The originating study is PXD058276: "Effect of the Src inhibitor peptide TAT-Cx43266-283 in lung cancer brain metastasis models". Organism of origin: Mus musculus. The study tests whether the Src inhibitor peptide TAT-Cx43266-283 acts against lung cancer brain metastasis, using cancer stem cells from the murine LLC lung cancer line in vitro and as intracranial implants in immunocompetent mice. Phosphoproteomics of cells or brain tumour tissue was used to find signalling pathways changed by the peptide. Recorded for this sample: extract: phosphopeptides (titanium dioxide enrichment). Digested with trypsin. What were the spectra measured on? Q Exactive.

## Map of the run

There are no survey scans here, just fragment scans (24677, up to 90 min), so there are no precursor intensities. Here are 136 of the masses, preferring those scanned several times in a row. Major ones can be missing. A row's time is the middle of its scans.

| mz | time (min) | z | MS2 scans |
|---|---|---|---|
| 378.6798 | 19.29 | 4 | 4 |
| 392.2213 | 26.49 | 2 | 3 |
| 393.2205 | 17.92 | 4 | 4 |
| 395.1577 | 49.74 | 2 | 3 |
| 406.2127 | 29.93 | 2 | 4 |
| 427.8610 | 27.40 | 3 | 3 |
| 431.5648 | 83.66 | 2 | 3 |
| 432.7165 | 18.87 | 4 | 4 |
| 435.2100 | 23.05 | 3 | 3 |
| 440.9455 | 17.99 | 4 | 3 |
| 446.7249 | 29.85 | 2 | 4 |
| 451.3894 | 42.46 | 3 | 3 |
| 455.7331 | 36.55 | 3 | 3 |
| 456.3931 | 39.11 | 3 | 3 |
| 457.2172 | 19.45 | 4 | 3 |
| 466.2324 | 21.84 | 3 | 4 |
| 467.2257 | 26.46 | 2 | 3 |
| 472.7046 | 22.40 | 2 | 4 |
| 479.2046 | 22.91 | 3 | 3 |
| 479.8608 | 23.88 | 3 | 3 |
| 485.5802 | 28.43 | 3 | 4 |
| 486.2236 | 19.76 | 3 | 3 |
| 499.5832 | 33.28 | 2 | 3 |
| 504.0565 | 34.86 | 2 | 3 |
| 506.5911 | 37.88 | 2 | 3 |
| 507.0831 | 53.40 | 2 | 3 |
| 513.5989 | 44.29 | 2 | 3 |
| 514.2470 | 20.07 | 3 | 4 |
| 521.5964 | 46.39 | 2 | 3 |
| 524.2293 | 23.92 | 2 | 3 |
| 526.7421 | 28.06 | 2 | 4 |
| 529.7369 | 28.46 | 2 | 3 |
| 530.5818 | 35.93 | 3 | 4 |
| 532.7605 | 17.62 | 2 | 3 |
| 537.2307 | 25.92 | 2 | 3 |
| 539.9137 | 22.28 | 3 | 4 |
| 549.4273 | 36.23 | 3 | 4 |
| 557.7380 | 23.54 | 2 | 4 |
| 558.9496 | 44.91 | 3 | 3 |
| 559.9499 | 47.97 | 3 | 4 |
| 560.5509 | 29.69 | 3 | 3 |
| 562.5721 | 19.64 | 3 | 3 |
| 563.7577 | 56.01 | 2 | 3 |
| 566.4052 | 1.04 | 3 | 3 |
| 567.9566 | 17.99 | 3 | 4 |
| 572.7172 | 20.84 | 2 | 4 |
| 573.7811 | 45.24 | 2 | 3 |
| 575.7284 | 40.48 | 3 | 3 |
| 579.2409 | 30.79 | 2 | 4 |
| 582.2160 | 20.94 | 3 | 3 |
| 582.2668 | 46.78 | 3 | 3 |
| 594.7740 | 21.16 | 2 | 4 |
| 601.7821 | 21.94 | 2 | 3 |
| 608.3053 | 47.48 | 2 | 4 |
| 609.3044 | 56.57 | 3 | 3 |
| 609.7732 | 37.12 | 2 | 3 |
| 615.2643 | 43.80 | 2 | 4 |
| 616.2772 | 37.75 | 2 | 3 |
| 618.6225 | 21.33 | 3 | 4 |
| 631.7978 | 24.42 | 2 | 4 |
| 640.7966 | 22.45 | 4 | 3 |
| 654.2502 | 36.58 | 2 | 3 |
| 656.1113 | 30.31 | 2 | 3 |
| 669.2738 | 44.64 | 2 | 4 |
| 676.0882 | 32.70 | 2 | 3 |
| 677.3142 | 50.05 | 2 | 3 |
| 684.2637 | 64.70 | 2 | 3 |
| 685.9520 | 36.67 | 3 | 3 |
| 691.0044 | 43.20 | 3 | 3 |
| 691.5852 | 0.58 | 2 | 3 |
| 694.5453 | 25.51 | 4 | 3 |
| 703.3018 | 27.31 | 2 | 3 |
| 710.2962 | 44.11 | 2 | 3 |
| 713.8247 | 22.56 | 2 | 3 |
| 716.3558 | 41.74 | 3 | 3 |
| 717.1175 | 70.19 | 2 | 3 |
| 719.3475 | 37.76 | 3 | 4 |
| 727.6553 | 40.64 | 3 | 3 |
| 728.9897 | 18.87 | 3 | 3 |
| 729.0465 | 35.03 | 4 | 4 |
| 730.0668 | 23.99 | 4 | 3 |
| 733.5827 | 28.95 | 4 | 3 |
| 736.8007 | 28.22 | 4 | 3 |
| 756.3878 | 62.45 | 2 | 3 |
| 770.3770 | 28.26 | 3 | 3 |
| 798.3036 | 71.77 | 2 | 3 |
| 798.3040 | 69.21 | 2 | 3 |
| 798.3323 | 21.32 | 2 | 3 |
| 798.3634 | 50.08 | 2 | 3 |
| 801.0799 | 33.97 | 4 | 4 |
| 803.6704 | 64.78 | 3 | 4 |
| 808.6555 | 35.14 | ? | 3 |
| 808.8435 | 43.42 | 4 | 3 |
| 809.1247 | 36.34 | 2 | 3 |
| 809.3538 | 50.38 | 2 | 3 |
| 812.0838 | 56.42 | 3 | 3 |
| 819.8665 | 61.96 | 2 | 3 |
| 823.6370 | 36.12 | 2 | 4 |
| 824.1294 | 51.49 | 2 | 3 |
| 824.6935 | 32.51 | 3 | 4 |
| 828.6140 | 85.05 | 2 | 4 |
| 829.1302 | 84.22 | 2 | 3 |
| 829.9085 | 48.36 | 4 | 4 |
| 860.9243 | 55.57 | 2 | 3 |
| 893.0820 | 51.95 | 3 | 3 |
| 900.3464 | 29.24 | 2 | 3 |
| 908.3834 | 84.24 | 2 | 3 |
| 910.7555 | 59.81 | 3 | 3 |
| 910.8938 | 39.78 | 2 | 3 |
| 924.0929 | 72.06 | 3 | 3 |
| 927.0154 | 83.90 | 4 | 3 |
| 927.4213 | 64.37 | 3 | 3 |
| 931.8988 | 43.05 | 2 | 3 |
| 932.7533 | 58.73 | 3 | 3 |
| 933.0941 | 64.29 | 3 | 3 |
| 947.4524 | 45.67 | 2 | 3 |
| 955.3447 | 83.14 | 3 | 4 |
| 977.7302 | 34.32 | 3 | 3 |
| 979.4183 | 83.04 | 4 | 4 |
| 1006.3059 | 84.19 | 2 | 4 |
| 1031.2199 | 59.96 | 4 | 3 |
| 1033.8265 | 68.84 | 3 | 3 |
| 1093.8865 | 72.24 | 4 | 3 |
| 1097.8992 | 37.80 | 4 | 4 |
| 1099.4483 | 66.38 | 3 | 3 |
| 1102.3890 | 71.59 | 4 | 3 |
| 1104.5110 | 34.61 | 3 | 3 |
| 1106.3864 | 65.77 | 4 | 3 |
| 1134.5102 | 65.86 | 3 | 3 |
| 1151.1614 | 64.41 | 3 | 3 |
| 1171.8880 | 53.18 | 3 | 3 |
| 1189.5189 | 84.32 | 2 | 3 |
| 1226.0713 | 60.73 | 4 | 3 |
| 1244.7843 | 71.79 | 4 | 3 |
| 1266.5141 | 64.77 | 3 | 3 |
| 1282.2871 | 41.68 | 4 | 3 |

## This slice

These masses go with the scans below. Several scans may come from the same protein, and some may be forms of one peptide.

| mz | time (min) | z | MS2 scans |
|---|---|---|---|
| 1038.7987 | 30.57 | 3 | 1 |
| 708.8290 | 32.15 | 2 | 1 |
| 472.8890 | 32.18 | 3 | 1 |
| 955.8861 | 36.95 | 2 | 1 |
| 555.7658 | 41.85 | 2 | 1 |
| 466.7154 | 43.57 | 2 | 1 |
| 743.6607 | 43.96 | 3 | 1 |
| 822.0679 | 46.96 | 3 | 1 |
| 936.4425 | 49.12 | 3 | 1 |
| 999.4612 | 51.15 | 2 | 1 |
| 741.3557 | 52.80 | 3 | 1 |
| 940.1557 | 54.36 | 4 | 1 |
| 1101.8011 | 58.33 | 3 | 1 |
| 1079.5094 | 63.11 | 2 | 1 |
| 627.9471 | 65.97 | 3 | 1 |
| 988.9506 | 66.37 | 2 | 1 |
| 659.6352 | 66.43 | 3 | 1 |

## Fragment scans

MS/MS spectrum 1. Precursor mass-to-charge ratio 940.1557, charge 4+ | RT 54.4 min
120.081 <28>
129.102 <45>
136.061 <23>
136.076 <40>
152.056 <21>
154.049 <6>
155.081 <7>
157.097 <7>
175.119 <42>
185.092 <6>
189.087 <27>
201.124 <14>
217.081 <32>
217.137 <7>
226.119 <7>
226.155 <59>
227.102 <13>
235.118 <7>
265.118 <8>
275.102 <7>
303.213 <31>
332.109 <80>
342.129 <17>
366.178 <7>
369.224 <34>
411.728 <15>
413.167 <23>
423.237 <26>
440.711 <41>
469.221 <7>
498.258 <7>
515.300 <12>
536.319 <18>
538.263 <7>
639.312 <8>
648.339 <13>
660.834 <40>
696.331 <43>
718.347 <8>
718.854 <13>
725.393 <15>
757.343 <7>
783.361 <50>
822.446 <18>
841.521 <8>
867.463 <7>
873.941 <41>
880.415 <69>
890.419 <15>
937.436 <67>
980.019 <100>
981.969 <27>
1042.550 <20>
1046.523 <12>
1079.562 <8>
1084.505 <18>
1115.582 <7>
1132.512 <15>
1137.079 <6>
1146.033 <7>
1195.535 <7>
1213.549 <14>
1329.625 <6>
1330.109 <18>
Candidate peptides:
1. KS(+79.97)PSS(+79.97)ES(+79.97)EAENVDAQPQSTVRPEEIPPIPENR (prob. 0.30)
2. KS(+79.97)PS(+79.97)SES(+79.97)EAENVDAQPQSTVRPEEIPPIPENR (prob. 0.25)
3. KS(+79.97)PS(+79.97)S(+79.97)ESEAENVDAQPQSTVRPEEIPPIPENR (prob. 0.20)
4. KSPS(+79.97)S(+79.97)ES(+79.97)EAENVDAQPQSTVRPEEIPPIPENR (prob. 0.10)
Source protein: Peptidyl-prolyl cis-trans isomerase G (Ppig, A2AR02)
What each peak is, taking the likeliest candidate: y17^2+ 980.019, y1 175.119, y7 822.446, y6 725.393, y7^2+ 411.728, y19^2+ 1079.562, y15^2+ 867.463, y20^2+ 1137.079

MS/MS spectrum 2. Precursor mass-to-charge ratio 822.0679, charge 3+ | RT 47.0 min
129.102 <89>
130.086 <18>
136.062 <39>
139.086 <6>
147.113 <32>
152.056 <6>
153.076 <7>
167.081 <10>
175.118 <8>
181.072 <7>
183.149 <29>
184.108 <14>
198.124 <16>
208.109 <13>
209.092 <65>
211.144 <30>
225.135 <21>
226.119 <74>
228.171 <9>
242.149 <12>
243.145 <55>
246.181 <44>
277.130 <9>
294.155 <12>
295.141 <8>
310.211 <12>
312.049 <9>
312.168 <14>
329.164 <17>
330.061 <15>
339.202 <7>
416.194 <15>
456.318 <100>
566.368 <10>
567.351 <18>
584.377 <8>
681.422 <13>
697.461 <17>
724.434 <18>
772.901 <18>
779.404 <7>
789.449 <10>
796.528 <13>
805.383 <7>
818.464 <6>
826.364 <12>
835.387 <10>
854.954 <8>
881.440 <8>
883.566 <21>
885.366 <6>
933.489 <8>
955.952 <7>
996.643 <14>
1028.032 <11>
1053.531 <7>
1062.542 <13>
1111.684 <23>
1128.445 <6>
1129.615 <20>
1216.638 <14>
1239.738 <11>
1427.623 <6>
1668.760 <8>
Candidate peptides:
1. NKS(+79.97)TSSAMGGSHQDLSVIQPIVK (prob. 0.85)
Source protein: Rab-3A-interacting protein (Rab3ip, Q68EF0)
What each peak is: y4 456.318, y1-H2O 129.102, b2-NH3 226.119, b2 243.145, y2 246.181, y1 147.113, int. PI 211.144, int. PI-CO 183.149, b2-H2O 225.135, y8 883.566, y5-NH3 567.351, y1-NH3 130.086, y6 697.461, b3-H3PO4 312.168, y9 996.643, y7 796.528, y21-H3PO4^2+ 1062.542, int. PIV 310.211, int. IQ 242.149, y20^2+ 1028.032, y11 1239.738, b17-H3PO4^2+ 835.387, y2-H2O 228.171, y16^2+ 854.954, y5 584.377, int. IQP 339.202, b19-H3PO4^2+ 955.952

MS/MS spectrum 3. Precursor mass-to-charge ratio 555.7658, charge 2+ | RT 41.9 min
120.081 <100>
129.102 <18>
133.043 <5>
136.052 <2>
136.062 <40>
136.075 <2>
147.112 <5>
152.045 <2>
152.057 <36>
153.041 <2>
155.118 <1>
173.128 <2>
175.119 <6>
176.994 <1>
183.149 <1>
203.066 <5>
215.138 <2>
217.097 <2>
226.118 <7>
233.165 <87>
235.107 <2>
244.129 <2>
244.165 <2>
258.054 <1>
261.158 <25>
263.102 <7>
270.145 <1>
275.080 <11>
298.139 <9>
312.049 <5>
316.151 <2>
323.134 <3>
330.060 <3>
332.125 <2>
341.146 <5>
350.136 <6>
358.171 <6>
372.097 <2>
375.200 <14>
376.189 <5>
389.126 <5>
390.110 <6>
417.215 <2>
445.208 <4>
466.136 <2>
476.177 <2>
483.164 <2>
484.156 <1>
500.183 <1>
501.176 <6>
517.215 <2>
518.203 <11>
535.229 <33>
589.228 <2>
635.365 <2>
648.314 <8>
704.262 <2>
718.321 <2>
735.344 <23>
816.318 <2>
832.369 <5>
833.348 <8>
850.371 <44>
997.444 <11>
Candidate peptides:
1. LFDSIC(+57.02)NNK (prob. 0.99)
Source protein: Guanine nucleotide-binding protein G(o) subunit alpha (Gnao1, P18872) (or a close relative)
What each peak is: imm(F) 120.081, a2 233.165, b7 850.371, y4 535.229, b2 261.158, y6 735.344, y1-H2O 129.102, y3 375.200, y8 997.444, int. C(+57.02)N 275.080, y4-NH3 518.203, b7-NH3 833.348, y5 648.314, int. FD 263.102, b3-H2O 358.171, int. FDS 350.136, imm(C(cam)) 133.043, int. DS 203.066, y1 147.112, b7-H2O 832.369, int. C(+57.02)NN 389.126, b3 376.189, b4-H2O 445.208, y2-NH3 244.129, int. FDS-H2O 332.125, int. FD-CO 235.107, b6-H2O 718.321, int. DSIC(+57.02) 476.177, y4-H2O 517.215, y5-NH3^2+ 316.151

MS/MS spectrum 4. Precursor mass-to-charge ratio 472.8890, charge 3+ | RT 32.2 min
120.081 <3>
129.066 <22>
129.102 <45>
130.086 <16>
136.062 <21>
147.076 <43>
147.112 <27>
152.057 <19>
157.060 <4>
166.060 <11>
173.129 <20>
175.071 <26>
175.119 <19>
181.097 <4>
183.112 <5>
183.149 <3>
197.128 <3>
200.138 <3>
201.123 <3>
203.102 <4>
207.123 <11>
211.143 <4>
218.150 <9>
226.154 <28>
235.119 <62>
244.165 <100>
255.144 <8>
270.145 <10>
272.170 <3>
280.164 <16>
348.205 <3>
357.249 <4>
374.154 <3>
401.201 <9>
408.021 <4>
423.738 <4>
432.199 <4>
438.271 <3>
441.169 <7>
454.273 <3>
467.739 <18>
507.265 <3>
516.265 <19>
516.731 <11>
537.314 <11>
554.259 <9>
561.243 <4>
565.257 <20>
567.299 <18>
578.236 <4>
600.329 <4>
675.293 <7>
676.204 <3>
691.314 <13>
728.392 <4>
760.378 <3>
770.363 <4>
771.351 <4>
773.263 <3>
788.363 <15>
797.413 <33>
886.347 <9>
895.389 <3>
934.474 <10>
Candidate peptides:
1. SSLPHS(+79.97)QENLPK (prob. 0.99)
Source protein: Interferon regulatory factor 3 (Irf3, P70671)
What each peak is: y2 244.165, int. PH 235.119, y1-H2O 129.102, a2 147.076, y7-H3PO4 797.413, y2-H2O 226.154, y1 147.112, b2 175.071, int. SL-CO 173.129, y9^2+ 565.257, y9-H3PO4^2+ 516.265, y8-H3PO4^2+ 467.739, y1-NH3 130.086, int. PH-CO 207.123, y8^2+ 516.731, b3-H2O 270.145, y8-H3PO4 934.474, int. SL-H2O 183.112, b2-H2O 157.060, int. LP 211.143, y6 728.392, y5 600.329, y3 357.249, int. LP-CO 183.149, int. PHS(+79.97)QEN 773.263, y7 895.389, int. LPH 348.205, int. SL 201.123

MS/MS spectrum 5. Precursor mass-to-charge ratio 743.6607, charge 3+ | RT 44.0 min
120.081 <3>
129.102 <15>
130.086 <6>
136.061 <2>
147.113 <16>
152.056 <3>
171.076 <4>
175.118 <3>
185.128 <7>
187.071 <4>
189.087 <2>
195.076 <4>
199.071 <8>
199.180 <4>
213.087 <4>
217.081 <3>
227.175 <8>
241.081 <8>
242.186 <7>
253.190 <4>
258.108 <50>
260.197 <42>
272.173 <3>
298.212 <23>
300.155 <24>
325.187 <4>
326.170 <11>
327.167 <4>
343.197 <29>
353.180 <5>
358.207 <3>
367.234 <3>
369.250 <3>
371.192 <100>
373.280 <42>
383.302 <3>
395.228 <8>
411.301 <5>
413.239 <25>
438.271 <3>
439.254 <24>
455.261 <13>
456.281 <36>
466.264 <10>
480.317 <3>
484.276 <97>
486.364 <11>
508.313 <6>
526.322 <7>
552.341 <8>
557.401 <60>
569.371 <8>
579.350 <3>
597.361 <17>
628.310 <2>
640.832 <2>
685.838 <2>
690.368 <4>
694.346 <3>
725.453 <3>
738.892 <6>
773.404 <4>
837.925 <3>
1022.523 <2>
Candidate peptides:
1. (-17.03)-QEESES(+79.97)PVDRPLTENPPNK (prob. 0.90)
Source protein: SRSF protein kinase 1 (Srpk1, O70551)
What each peak is: y1 147.113, y1-H2O 129.102, y4 455.261, b2 241.081, y13^2+ 738.892, y1-NH3 130.086, y14-H3PO4^2+ 773.404, a2 213.087, y12^2+ 690.368, y15-H3PO4^2+ 837.925, y3 358.207, y11^2+ 640.832

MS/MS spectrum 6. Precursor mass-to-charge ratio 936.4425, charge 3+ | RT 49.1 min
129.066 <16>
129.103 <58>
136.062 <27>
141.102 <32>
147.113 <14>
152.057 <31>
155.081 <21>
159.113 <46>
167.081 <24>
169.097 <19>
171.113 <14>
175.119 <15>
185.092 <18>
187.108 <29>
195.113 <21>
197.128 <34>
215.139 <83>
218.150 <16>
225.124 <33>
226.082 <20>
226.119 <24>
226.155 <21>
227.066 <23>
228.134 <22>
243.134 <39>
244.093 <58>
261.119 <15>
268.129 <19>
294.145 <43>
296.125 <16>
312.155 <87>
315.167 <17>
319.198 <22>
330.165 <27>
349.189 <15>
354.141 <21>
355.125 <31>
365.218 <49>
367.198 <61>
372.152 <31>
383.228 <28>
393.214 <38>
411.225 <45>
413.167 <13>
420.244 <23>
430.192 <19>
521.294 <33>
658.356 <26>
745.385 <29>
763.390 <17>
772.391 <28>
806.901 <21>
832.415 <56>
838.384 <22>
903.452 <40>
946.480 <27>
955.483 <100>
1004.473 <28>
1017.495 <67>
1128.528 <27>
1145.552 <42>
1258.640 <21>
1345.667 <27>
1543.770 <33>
Candidate peptides:
1. ELSVQDQPSLS(+79.97)PTSLQNASSHTTTAK (prob. 0.95)
Source protein: CCR4-NOT transcription complex subunit 4 (Cnot4, Q8BT14)
What each peak is: y19-H3PO4^2+ 955.483, b3-H2O 312.155, a2 215.139, y10 1017.495, y1-H2O 129.103, int. QD 244.093, y8 832.415, int. SV-CO 159.113, b4-H2O 411.225, y11 1145.552, y9 903.452, b2 243.134, y15 1543.770, b2-H2O 225.124, y5 521.294, int. QDQ 372.152, int. SV 187.108, y7 745.385, y19^2+ 1004.473, y15^2+ 772.391, b3 330.165, y13 1345.667, y11-NH3 1128.528, y6 658.356, int. PS-H2O 167.081, int. QP 226.119, y4 420.244, int. VQ 228.134, y3 319.198, y12 1258.640, y16-H3PO4^2+ 806.901, int. SVQD 430.192, int. SV-H2O 169.097, int. PS 185.092, int. SVQ 315.167, y15-H2O^2+ 763.390, y2 218.150, y1 147.113

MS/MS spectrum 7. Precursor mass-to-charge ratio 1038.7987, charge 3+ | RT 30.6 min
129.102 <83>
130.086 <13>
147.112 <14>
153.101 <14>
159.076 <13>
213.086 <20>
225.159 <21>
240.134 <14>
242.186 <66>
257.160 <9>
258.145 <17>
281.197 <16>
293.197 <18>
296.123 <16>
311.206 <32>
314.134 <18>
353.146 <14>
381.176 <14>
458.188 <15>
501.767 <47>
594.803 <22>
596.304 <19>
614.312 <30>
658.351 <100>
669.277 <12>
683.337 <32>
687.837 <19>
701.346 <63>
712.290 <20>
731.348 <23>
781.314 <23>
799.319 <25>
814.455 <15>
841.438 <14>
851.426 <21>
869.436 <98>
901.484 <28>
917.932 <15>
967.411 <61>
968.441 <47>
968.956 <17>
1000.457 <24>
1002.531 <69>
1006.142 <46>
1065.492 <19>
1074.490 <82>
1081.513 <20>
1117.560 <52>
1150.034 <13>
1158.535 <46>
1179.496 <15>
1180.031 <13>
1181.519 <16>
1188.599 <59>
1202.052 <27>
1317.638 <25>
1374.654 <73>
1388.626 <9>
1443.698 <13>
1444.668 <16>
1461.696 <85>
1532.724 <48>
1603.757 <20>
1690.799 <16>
Candidate peptides:
1. KLS(+79.97)SSESPAPDTGSSAASGEADTSRPGTQQK (prob. 0.55)
2. KLSS(+79.97)SESPAPDTGSSAASGEADTSRPGTQQK (prob. 0.30)
3. KLSSS(+79.97)ESPAPDTGSSAASGEADTSRPGTQQK (prob. 0.10)
Source protein: Kinesin-like protein KIF21A (Kif21a, Q9QXL2)
What each peak is, taking the likeliest candidate: y6 658.351, b9-H3PO4 869.436, y14 1461.696, y1-H2O 129.102, y22^2+ 1074.490, y13 1374.654, y9 1002.531, b2 242.186, b7-H3PO4 701.346, b9 967.411, y11 1188.599, y10 1117.560, y15 1532.724, y9^2+ 501.767, y20^2+ 968.441, y24^2+ 1158.535, precursor-H3PO4^3+ 1006.142, b3-H3PO4 311.206, b6-H3PO4 614.312, y8 901.484, y25^2+ 1202.052, b7 799.319, y12 1317.638, y14^2+ 731.348, b7-H2O 781.314, y11^2+ 594.803, b2-NH3 225.159, b6 712.290, int. PD 213.086, b11-H3PO4 1081.513, y16 1603.757, y13^2+ 687.837, y22-H2O^2+ 1065.492, int. ESP 314.134, y2-NH3 258.145, int. ESP-H2O 296.123, y17 1690.799, y14-NH3 1444.668, y7 814.455, int. PDTGS 458.188, y19^2+ 917.932, b11 1179.496, y1 147.112, int. PAPD 381.176, b25-H3PO4^2+ 1180.031, y1-NH3 130.086, y24-NH3^2+ 1150.034, y14-H2O 1443.698, int. TG 159.076, b13^2+ 669.277, y2-H2O 257.160

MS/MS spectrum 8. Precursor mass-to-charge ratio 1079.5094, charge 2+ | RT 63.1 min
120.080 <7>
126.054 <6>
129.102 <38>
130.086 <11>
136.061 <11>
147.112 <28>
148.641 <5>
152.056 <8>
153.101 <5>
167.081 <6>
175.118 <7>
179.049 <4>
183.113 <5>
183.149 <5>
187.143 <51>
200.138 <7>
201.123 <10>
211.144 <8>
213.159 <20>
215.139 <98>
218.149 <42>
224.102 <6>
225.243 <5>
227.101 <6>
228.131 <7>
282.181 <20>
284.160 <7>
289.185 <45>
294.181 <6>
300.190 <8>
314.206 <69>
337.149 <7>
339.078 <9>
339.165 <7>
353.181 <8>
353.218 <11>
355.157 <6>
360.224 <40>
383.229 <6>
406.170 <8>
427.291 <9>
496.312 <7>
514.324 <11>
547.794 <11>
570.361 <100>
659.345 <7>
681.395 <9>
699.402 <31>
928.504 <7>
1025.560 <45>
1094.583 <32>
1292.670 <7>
Candidate peptides:
1. TLVLSSS(+79.97)PTS(+79.97)PTQEPLAAAK (prob. 0.80)
2. TLVLSS(+79.97)SPTS(+79.97)PTQEPLAAAK (prob. 0.15)
Source protein: Rab-3A-interacting protein (Rab3ip, Q68EF0)
What each peak is, taking the likeliest candidate: y6 570.361, b2 215.139, b3 314.206, a2 187.143, y3 289.185, y10 1025.560, y2 218.149, y4 360.224, y1-H2O 129.102, y11-H3PO4 1094.583, y7 699.402, y1 147.112, int. LV 213.159, int. PLA 282.181, int. PLAA 353.218, b5 514.324, y1-NH3 130.086, y11-H3PO4^2+ 547.794, y2-NH3 201.123, b4 427.291, y7-H2O 681.395, int. PL 211.144, int. VLS 300.190, b5-H2O 496.312, y13-H3PO4 1292.670, y9 928.504, y2-H2O 200.138, int. EP 227.101, int. PL-CO 183.149

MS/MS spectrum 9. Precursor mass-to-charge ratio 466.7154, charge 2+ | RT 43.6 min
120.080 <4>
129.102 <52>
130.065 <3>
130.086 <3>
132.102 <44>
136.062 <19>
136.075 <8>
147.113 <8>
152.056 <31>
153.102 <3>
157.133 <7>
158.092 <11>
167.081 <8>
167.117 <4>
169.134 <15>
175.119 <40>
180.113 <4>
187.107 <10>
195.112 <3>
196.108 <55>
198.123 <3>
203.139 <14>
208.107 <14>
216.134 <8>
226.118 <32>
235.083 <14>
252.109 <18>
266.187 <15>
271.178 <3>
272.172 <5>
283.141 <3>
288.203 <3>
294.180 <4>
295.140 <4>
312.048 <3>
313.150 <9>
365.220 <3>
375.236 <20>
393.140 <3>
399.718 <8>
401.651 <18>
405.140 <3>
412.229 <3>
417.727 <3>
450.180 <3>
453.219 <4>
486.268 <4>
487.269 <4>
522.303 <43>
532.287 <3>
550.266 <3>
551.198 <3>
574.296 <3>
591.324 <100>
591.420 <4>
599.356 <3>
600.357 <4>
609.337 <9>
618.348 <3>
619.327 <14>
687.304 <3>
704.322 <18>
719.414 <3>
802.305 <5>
Candidate peptides:
1. KDS(+79.97)SFIR (prob. 0.80)
Source protein: Complement component C6 (C6, E9Q6D8), if the peptide is right
What each peak is: y5-H3PO4 591.324, y4 522.303, y1 175.119, b2-H2O 226.118, y1-NH3 158.092, b3-H3PO4 313.150, a2 216.134, imm(F) 120.080, precursor-H3PO4^2+ 417.727, y2 288.203, y2-NH3 271.178

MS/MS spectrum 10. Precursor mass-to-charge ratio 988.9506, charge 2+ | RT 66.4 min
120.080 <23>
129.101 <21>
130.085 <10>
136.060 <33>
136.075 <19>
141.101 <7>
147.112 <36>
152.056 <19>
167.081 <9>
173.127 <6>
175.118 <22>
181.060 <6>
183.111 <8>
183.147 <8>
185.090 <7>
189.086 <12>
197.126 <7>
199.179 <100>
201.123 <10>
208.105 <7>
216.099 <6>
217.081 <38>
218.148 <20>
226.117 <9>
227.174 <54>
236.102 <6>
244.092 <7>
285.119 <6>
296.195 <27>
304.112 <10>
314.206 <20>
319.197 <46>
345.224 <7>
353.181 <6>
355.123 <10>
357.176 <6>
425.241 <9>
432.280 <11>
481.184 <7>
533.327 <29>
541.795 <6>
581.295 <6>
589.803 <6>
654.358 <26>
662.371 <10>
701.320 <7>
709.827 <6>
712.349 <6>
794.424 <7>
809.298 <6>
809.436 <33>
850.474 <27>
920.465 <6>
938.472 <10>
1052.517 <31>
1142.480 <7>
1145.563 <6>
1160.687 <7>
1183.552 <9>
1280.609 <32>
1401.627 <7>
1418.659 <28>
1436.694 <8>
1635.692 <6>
Candidate peptides:
1. LISESS(+79.97)PMNEFETLTAK (prob. 0.80)
2. LISES(+79.97)SPMNEFETLTAK (prob. 0.15)
Source protein: Kinesin-like protein KIF21A (Kif21a, Q9QXL2)
What each peak is, taking the likeliest candidate: a2 199.179, b2 227.174, y3 319.197, int. SE 217.081, y1 147.112, y7 809.436, y11 1280.609, y9 1052.517, y5 533.327, b3-H2O 296.195, imm(F) 120.080, y1-H2O 129.101, b3 314.206, y2 218.148, int. SE-CO 189.086, y4 432.280, y8 938.472, y6 662.371, int. SES 304.112, y1-NH3 130.085, y2-NH3 201.123, y10 1183.552, b4-H2O 425.241, int. NE 244.092, int. NE-CO 216.099, y8-H2O 920.465

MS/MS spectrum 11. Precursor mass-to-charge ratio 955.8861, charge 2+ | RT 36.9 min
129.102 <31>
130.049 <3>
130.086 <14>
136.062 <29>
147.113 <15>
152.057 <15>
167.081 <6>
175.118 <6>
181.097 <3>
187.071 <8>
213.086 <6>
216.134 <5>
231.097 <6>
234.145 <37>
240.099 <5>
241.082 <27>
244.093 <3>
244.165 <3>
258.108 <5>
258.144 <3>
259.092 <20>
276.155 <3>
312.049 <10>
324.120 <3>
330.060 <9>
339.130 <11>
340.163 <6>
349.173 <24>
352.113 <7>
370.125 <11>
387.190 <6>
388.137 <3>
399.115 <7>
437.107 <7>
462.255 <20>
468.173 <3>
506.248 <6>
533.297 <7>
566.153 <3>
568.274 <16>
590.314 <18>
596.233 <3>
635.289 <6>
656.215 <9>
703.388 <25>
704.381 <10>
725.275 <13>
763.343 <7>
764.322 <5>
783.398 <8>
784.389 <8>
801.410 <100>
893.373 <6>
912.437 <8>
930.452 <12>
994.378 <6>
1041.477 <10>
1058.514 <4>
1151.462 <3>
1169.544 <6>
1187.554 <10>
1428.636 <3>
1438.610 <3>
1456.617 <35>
Candidate peptides:
1. ADTPS(+79.97)GDEQEPNGALDSK (prob. 0.85)
2. ADT(+79.97)PSGDEQEPNGALDSK (prob. 0.10)
Source protein: SRSF protein kinase 1 (Srpk1, O70551)
What each peak is, taking the likeliest candidate: y8 801.410, y2 234.145, y1-H2O 129.102, y3 349.173, y4 462.255, y6 590.314, int. PNGALD 568.274, y1 147.113, y1-NH3 130.086, y9 930.452, y11 1187.554, y10-NH3 1041.477, y9-H2O 912.437, y8-NH3 784.389, y8-H2O 783.398, b2 187.071, y15-H3PO4^2+ 763.343, int. PS(+79.97)GD 437.107, y5 533.297, int. ALDS 387.190, int. PNGA 340.163, y11-H2O 1169.544, int. EQ-H2O 240.099, int. EQ 258.108, y2-H2O 216.134, y10 1058.514, int. PS(+79.97)GDE 566.153

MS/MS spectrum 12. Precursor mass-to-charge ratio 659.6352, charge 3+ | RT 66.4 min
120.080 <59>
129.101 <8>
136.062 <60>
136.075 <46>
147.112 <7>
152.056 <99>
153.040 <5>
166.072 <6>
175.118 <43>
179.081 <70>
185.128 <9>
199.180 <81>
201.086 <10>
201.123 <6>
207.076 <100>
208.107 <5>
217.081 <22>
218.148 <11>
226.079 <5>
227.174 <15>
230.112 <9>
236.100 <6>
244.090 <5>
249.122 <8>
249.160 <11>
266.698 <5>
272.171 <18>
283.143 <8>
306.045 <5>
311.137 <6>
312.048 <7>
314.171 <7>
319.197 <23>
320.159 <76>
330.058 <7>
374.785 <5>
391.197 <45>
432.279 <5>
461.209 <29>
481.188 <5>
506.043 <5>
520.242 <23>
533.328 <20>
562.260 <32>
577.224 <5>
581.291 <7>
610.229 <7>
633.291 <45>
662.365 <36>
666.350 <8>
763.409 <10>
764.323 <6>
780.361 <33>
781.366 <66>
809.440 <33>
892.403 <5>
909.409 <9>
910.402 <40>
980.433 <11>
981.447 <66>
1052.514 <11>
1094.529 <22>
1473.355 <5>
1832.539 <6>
Candidate peptides:
1. LISESS(+79.97)PMNEFETLTAK (prob. 0.60)
2. LISES(+79.97)SPMNEFETLTAK (prob. 0.25)
3. LIS(+79.97)ESSPMNEFETLTAK (prob. 0.15)
Source protein: Kinesin-like protein KIF21A (Kif21a, Q9QXL2)
What each peak is, taking the likeliest candidate: a2 199.180, imm(F) 120.080, y6 662.365, y7 809.440, y3 319.197, y5 533.328, b2 227.174, y2 218.148, y9 1052.514, y1-H2O 129.101, y1 147.112, y2-NH3 201.123, y4 432.279

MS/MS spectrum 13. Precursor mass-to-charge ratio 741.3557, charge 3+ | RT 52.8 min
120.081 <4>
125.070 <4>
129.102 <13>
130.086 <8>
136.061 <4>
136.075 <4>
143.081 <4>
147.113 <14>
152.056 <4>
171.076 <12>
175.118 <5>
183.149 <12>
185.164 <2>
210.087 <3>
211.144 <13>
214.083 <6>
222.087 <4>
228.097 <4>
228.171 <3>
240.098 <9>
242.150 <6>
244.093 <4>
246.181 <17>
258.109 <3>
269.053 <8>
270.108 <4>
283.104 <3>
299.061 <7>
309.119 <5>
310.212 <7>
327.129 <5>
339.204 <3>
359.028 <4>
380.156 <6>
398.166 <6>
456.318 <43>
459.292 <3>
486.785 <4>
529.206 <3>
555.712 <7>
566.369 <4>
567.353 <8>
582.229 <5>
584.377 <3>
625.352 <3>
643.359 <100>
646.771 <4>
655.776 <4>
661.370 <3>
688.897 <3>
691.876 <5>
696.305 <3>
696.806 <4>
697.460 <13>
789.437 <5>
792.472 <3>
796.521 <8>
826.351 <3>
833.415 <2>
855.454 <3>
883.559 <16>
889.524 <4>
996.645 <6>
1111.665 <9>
Compared with scan 2, this peptide measures about 242.14 Da lighter. Shared peaks include scan 2's y1, y2, y4, y5, y6, y7, y8 and y9.
Candidate peptides:
1. S(+79.97)TSSAMGGSHQDLSVIQPIVK (prob. 0.50)
2. ST(+79.97)SSAMGGSHQDLSVIQPIVK (prob. 0.40)
Source protein: Rab-3A-interacting protein (Rab3ip, Q68EF0)
What each peak is, taking the likeliest candidate: y4 456.318, y2 246.181, y8 883.559, y1 147.113, y6 697.460, y1-H2O 129.102, b2-H3PO4 171.076, y10 1111.665, b2 269.053, y1-NH3 130.086, y5-NH3 567.353, y7 796.521, int. PIV 310.212, y9 996.645, y15^2+ 789.437, y12^2+ 688.897, y2-H2O 228.171, y5 584.377, b3-H3PO4 258.109, int. IQP 339.204

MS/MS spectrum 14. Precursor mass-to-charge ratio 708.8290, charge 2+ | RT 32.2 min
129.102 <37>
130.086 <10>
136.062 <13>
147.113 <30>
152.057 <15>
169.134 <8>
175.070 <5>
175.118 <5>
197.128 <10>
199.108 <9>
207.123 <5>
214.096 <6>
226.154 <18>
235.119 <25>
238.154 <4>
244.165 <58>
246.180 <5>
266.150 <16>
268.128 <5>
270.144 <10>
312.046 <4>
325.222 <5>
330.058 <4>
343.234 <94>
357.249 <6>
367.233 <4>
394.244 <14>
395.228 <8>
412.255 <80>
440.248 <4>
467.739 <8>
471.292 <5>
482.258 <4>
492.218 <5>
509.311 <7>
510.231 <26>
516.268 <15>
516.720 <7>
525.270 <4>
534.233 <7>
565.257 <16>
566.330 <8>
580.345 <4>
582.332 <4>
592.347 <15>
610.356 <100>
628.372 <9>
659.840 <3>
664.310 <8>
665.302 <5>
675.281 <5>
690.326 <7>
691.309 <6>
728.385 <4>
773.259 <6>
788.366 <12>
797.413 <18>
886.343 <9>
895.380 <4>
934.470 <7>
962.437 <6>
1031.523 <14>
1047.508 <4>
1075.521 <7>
The same neutral mass as scan 4, in a different charge state and at about the same time. Recurring here: that scan's b2, y1, y2, y3, y6, y7, y8^2+ and y9^2+.
Candidate peptides:
1. SSLPHS(+79.97)QENLPK (prob. 0.99)
Source protein: Interferon regulatory factor 3 (Irf3, P70671)
What each peak is: y2 244.165, y1-H2O 129.102, y1 147.113, y7-H3PO4 797.413, y2-H2O 226.154, y9^2+ 565.257, y9-H3PO4^2+ 516.268, y9-H3PO4 1031.523, b3-H2O 270.144, y1-NH3 130.086, y8-H3PO4^2+ 467.739, y8-H3PO4 934.470, y8^2+ 516.720, b10-H3PO4 1075.521, y3 357.249, int. PHS(+79.97)QEN 773.259, b9-H3PO4 962.437, b2 175.070, y4 471.292, y11^2+ 665.302, y7 895.380, y6 728.385, y5-H2O 582.332, precursor-H3PO4^2+ 659.840

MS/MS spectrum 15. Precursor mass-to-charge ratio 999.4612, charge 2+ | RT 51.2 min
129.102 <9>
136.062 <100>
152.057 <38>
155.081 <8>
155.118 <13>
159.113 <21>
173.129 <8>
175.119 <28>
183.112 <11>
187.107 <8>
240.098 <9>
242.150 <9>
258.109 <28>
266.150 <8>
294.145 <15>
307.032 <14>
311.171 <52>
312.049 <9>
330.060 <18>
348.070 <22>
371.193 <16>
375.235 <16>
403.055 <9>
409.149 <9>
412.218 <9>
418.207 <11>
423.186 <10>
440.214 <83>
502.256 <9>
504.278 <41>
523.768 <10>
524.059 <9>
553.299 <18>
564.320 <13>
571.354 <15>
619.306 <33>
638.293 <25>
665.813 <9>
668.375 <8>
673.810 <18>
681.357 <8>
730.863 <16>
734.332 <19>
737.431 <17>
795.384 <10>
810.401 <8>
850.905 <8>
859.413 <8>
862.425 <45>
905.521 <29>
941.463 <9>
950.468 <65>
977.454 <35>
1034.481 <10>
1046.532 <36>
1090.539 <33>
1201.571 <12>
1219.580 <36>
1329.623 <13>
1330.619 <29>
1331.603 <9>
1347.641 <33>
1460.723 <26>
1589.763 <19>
Candidate peptides:
1. S(+79.97)IQEIQELDKDDESLR (prob. 0.99)
Source protein: Rho GDP-dissociation inhibitor 1 (Arhgdia, Q99PT1)
What each peak is: b4-H3PO4 440.214, precursor-H3PO4^2+ 950.468, b3-H3PO4 311.171, y7 862.425, y4 504.278, y10 1219.580, y8 977.454, y11 1347.641, y5 619.306, y9 1090.539, y11-NH3 1330.619, int. QE 258.109, y1 175.119, y12 1460.723, y13 1589.763, y6 734.332, b5-H3PO4 553.299, y3 375.235, int. IQE 371.193, y12^2+ 730.863, y11-H2O 1329.623, y10-H2O 1201.571, b2-H3PO4 183.112, y13^2+ 795.384, int. IQ 242.150, b3 409.149, y11-NH3^2+ 665.813, int. QE-H2O 240.098, b7-H3PO4 810.401, y14^2+ 859.413, y14-NH3^2+ 850.905, b6-H3PO4 681.357

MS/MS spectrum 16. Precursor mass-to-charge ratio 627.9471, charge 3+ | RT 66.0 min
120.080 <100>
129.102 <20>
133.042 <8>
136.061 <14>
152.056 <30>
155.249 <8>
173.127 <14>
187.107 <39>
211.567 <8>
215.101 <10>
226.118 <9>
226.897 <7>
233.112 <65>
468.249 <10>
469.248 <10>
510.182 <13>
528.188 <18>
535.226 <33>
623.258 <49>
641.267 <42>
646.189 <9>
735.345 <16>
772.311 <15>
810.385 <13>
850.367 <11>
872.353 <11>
Candidate peptides:
1. (+43.01)-MHESLMLFDSIC(+57.02)NNK (prob. 0.40)
Source protein: Guanine nucleotide-binding protein G(o) subunit alpha (Gnao1, P18872), if the peptide is right
What each peak is: imm(F) 120.080, b5-H2O 623.258, b5 641.267, y4 535.226, y1-H2O 129.102, b4 528.188, y6 735.345, b6 772.311, b4-H2O 510.182, y7 850.367, imm(C(cam)) 133.042

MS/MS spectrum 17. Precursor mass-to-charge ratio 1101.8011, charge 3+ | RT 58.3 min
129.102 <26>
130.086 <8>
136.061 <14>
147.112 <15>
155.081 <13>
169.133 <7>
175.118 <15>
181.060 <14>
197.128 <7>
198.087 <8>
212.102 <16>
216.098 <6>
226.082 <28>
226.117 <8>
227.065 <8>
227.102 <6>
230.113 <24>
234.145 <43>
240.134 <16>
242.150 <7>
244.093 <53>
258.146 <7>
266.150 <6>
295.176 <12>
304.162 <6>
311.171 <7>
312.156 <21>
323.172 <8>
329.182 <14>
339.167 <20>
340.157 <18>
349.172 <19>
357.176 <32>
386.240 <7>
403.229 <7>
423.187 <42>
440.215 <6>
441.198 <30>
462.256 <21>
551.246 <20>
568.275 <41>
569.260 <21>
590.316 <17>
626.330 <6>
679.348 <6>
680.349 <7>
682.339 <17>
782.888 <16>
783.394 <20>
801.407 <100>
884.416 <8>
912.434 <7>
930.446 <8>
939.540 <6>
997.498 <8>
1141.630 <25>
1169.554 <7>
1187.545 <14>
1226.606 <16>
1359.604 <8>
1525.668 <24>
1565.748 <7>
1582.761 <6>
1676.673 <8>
Candidate peptides:
1. QDITQLEESIRADT(+79.97)PS(+79.97)GDEQEPNGALDSK (prob. 0.45)
2. QDITQLEES(+79.97)IRADTPS(+79.97)GDEQEPNGALDSK (prob. 0.35)
3. QDITQLEES(+79.97)IRADT(+79.97)PSGDEQEPNGALDSK (prob. 0.05)
Source protein: SRSF protein kinase 1 (Srpk1, O70551)
What each peak is, taking the likeliest candidate: y8 801.407, b2 244.093, y2 234.145, b5-H2O 568.275, b3 357.176, b4-NH3 441.198, b2-H2O 226.082, y1-H2O 129.102, int. TQ 230.113, y15-H3PO4 1525.668, b5-NH3 569.260, y4 462.256, b3-H2O 339.167, y8-H2O 783.394, y3 349.172, b6-NH3 682.339, y6 590.316, int. PN 212.102, y1 147.112, y11 1187.545, a3 329.182, b2-NH3 227.065, y13 1359.604, y9 930.446, y1-NH3 130.086, y9-H2O 912.434, y11-H2O 1169.554, int. QL 242.150, y5-H2O^2+ 258.146, b14-H3PO4 1582.761, b4-H2O 440.215, a2 216.098, int. EP 227.102

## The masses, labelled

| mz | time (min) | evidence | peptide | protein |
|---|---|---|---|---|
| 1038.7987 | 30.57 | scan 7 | KLS(+79.97)SSESPAPDTGSSAASGEADTSRPGTQQK (site uncertain) | Kif21a |
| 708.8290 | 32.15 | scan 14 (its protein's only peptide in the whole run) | SSLPHS(+79.97)QENLPK | Irf3 (rests on one peptide) |
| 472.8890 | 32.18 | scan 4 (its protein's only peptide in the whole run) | SSLPHS(+79.97)QENLPK | Irf3 (rests on one peptide) |
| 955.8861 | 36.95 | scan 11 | ADTPS(+79.97)GDEQEPNGALDSK (site uncertain) | Srpk1 |
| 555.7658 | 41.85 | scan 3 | LFDSIC(+57.02)NNK | Gnao1 (or a close relative) |
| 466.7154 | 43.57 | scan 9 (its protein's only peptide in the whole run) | KDS(+79.97)SFIR (uncertain) | C6, if the peptide is right (rests on one peptide) |
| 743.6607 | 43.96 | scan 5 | (-17.03)-QEESES(+79.97)PVDRPLTENPPNK | Srpk1 |
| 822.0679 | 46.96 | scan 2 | NKS(+79.97)TSSAMGGSHQDLSVIQPIVK | Rab3ip |
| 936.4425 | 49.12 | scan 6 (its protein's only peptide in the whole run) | ELSVQDQPSLS(+79.97)PTSLQNASSHTTTAK | Cnot4 (rests on one peptide) |
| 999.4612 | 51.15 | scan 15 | S(+79.97)IQEIQELDKDDESLR | Arhgdia |
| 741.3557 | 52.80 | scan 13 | S(+79.97)TSSAMGGSHQDLSVIQPIVK (site uncertain) | Rab3ip |
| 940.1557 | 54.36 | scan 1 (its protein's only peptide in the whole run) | KS(+79.97)PSS(+79.97)ES(+79.97)EAENVDAQPQSTVRPEEIPPIPENR (site uncertain) | Ppig (rests on one peptide) |
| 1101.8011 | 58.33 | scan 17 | QDITQLEESIRADT(+79.97)PS(+79.97)GDEQEPNGALDSK (site uncertain) | Srpk1 |
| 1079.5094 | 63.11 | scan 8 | TLVLSSS(+79.97)PTS(+79.97)PTQEPLAAAK (site uncertain) | Rab3ip |
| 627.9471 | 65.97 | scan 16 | (+43.01)-MHESLMLFDSIC(+57.02)NNK (only a guess) | Gnao1, if the peptide is right |
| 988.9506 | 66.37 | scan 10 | LISESS(+79.97)PMNEFETLTAK (site uncertain) | Kif21a |
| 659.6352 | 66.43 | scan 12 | LISESS(+79.97)PMNEFETLTAK (site uncertain) | Kif21a |

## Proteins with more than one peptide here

- Scans 2, 8 and 13: 3 peptides of Rab-3A-interacting protein (Rab3ip, Q68EF0). These scans cover residues 209-228 and 238-260 of its 428 residues.
- Scans 5, 11 and 17: 3 peptides of SRSF protein kinase 1 (Srpk1, O70551). These scans cover residues 306-324 and 435-463 of its 648 residues.
- Scans 7, 10 and 12: 2 peptides of Kinesin-like protein KIF21A (Kif21a, Q9QXL2). These scans cover residues 253-269 and 853-883 of its 1672 residues.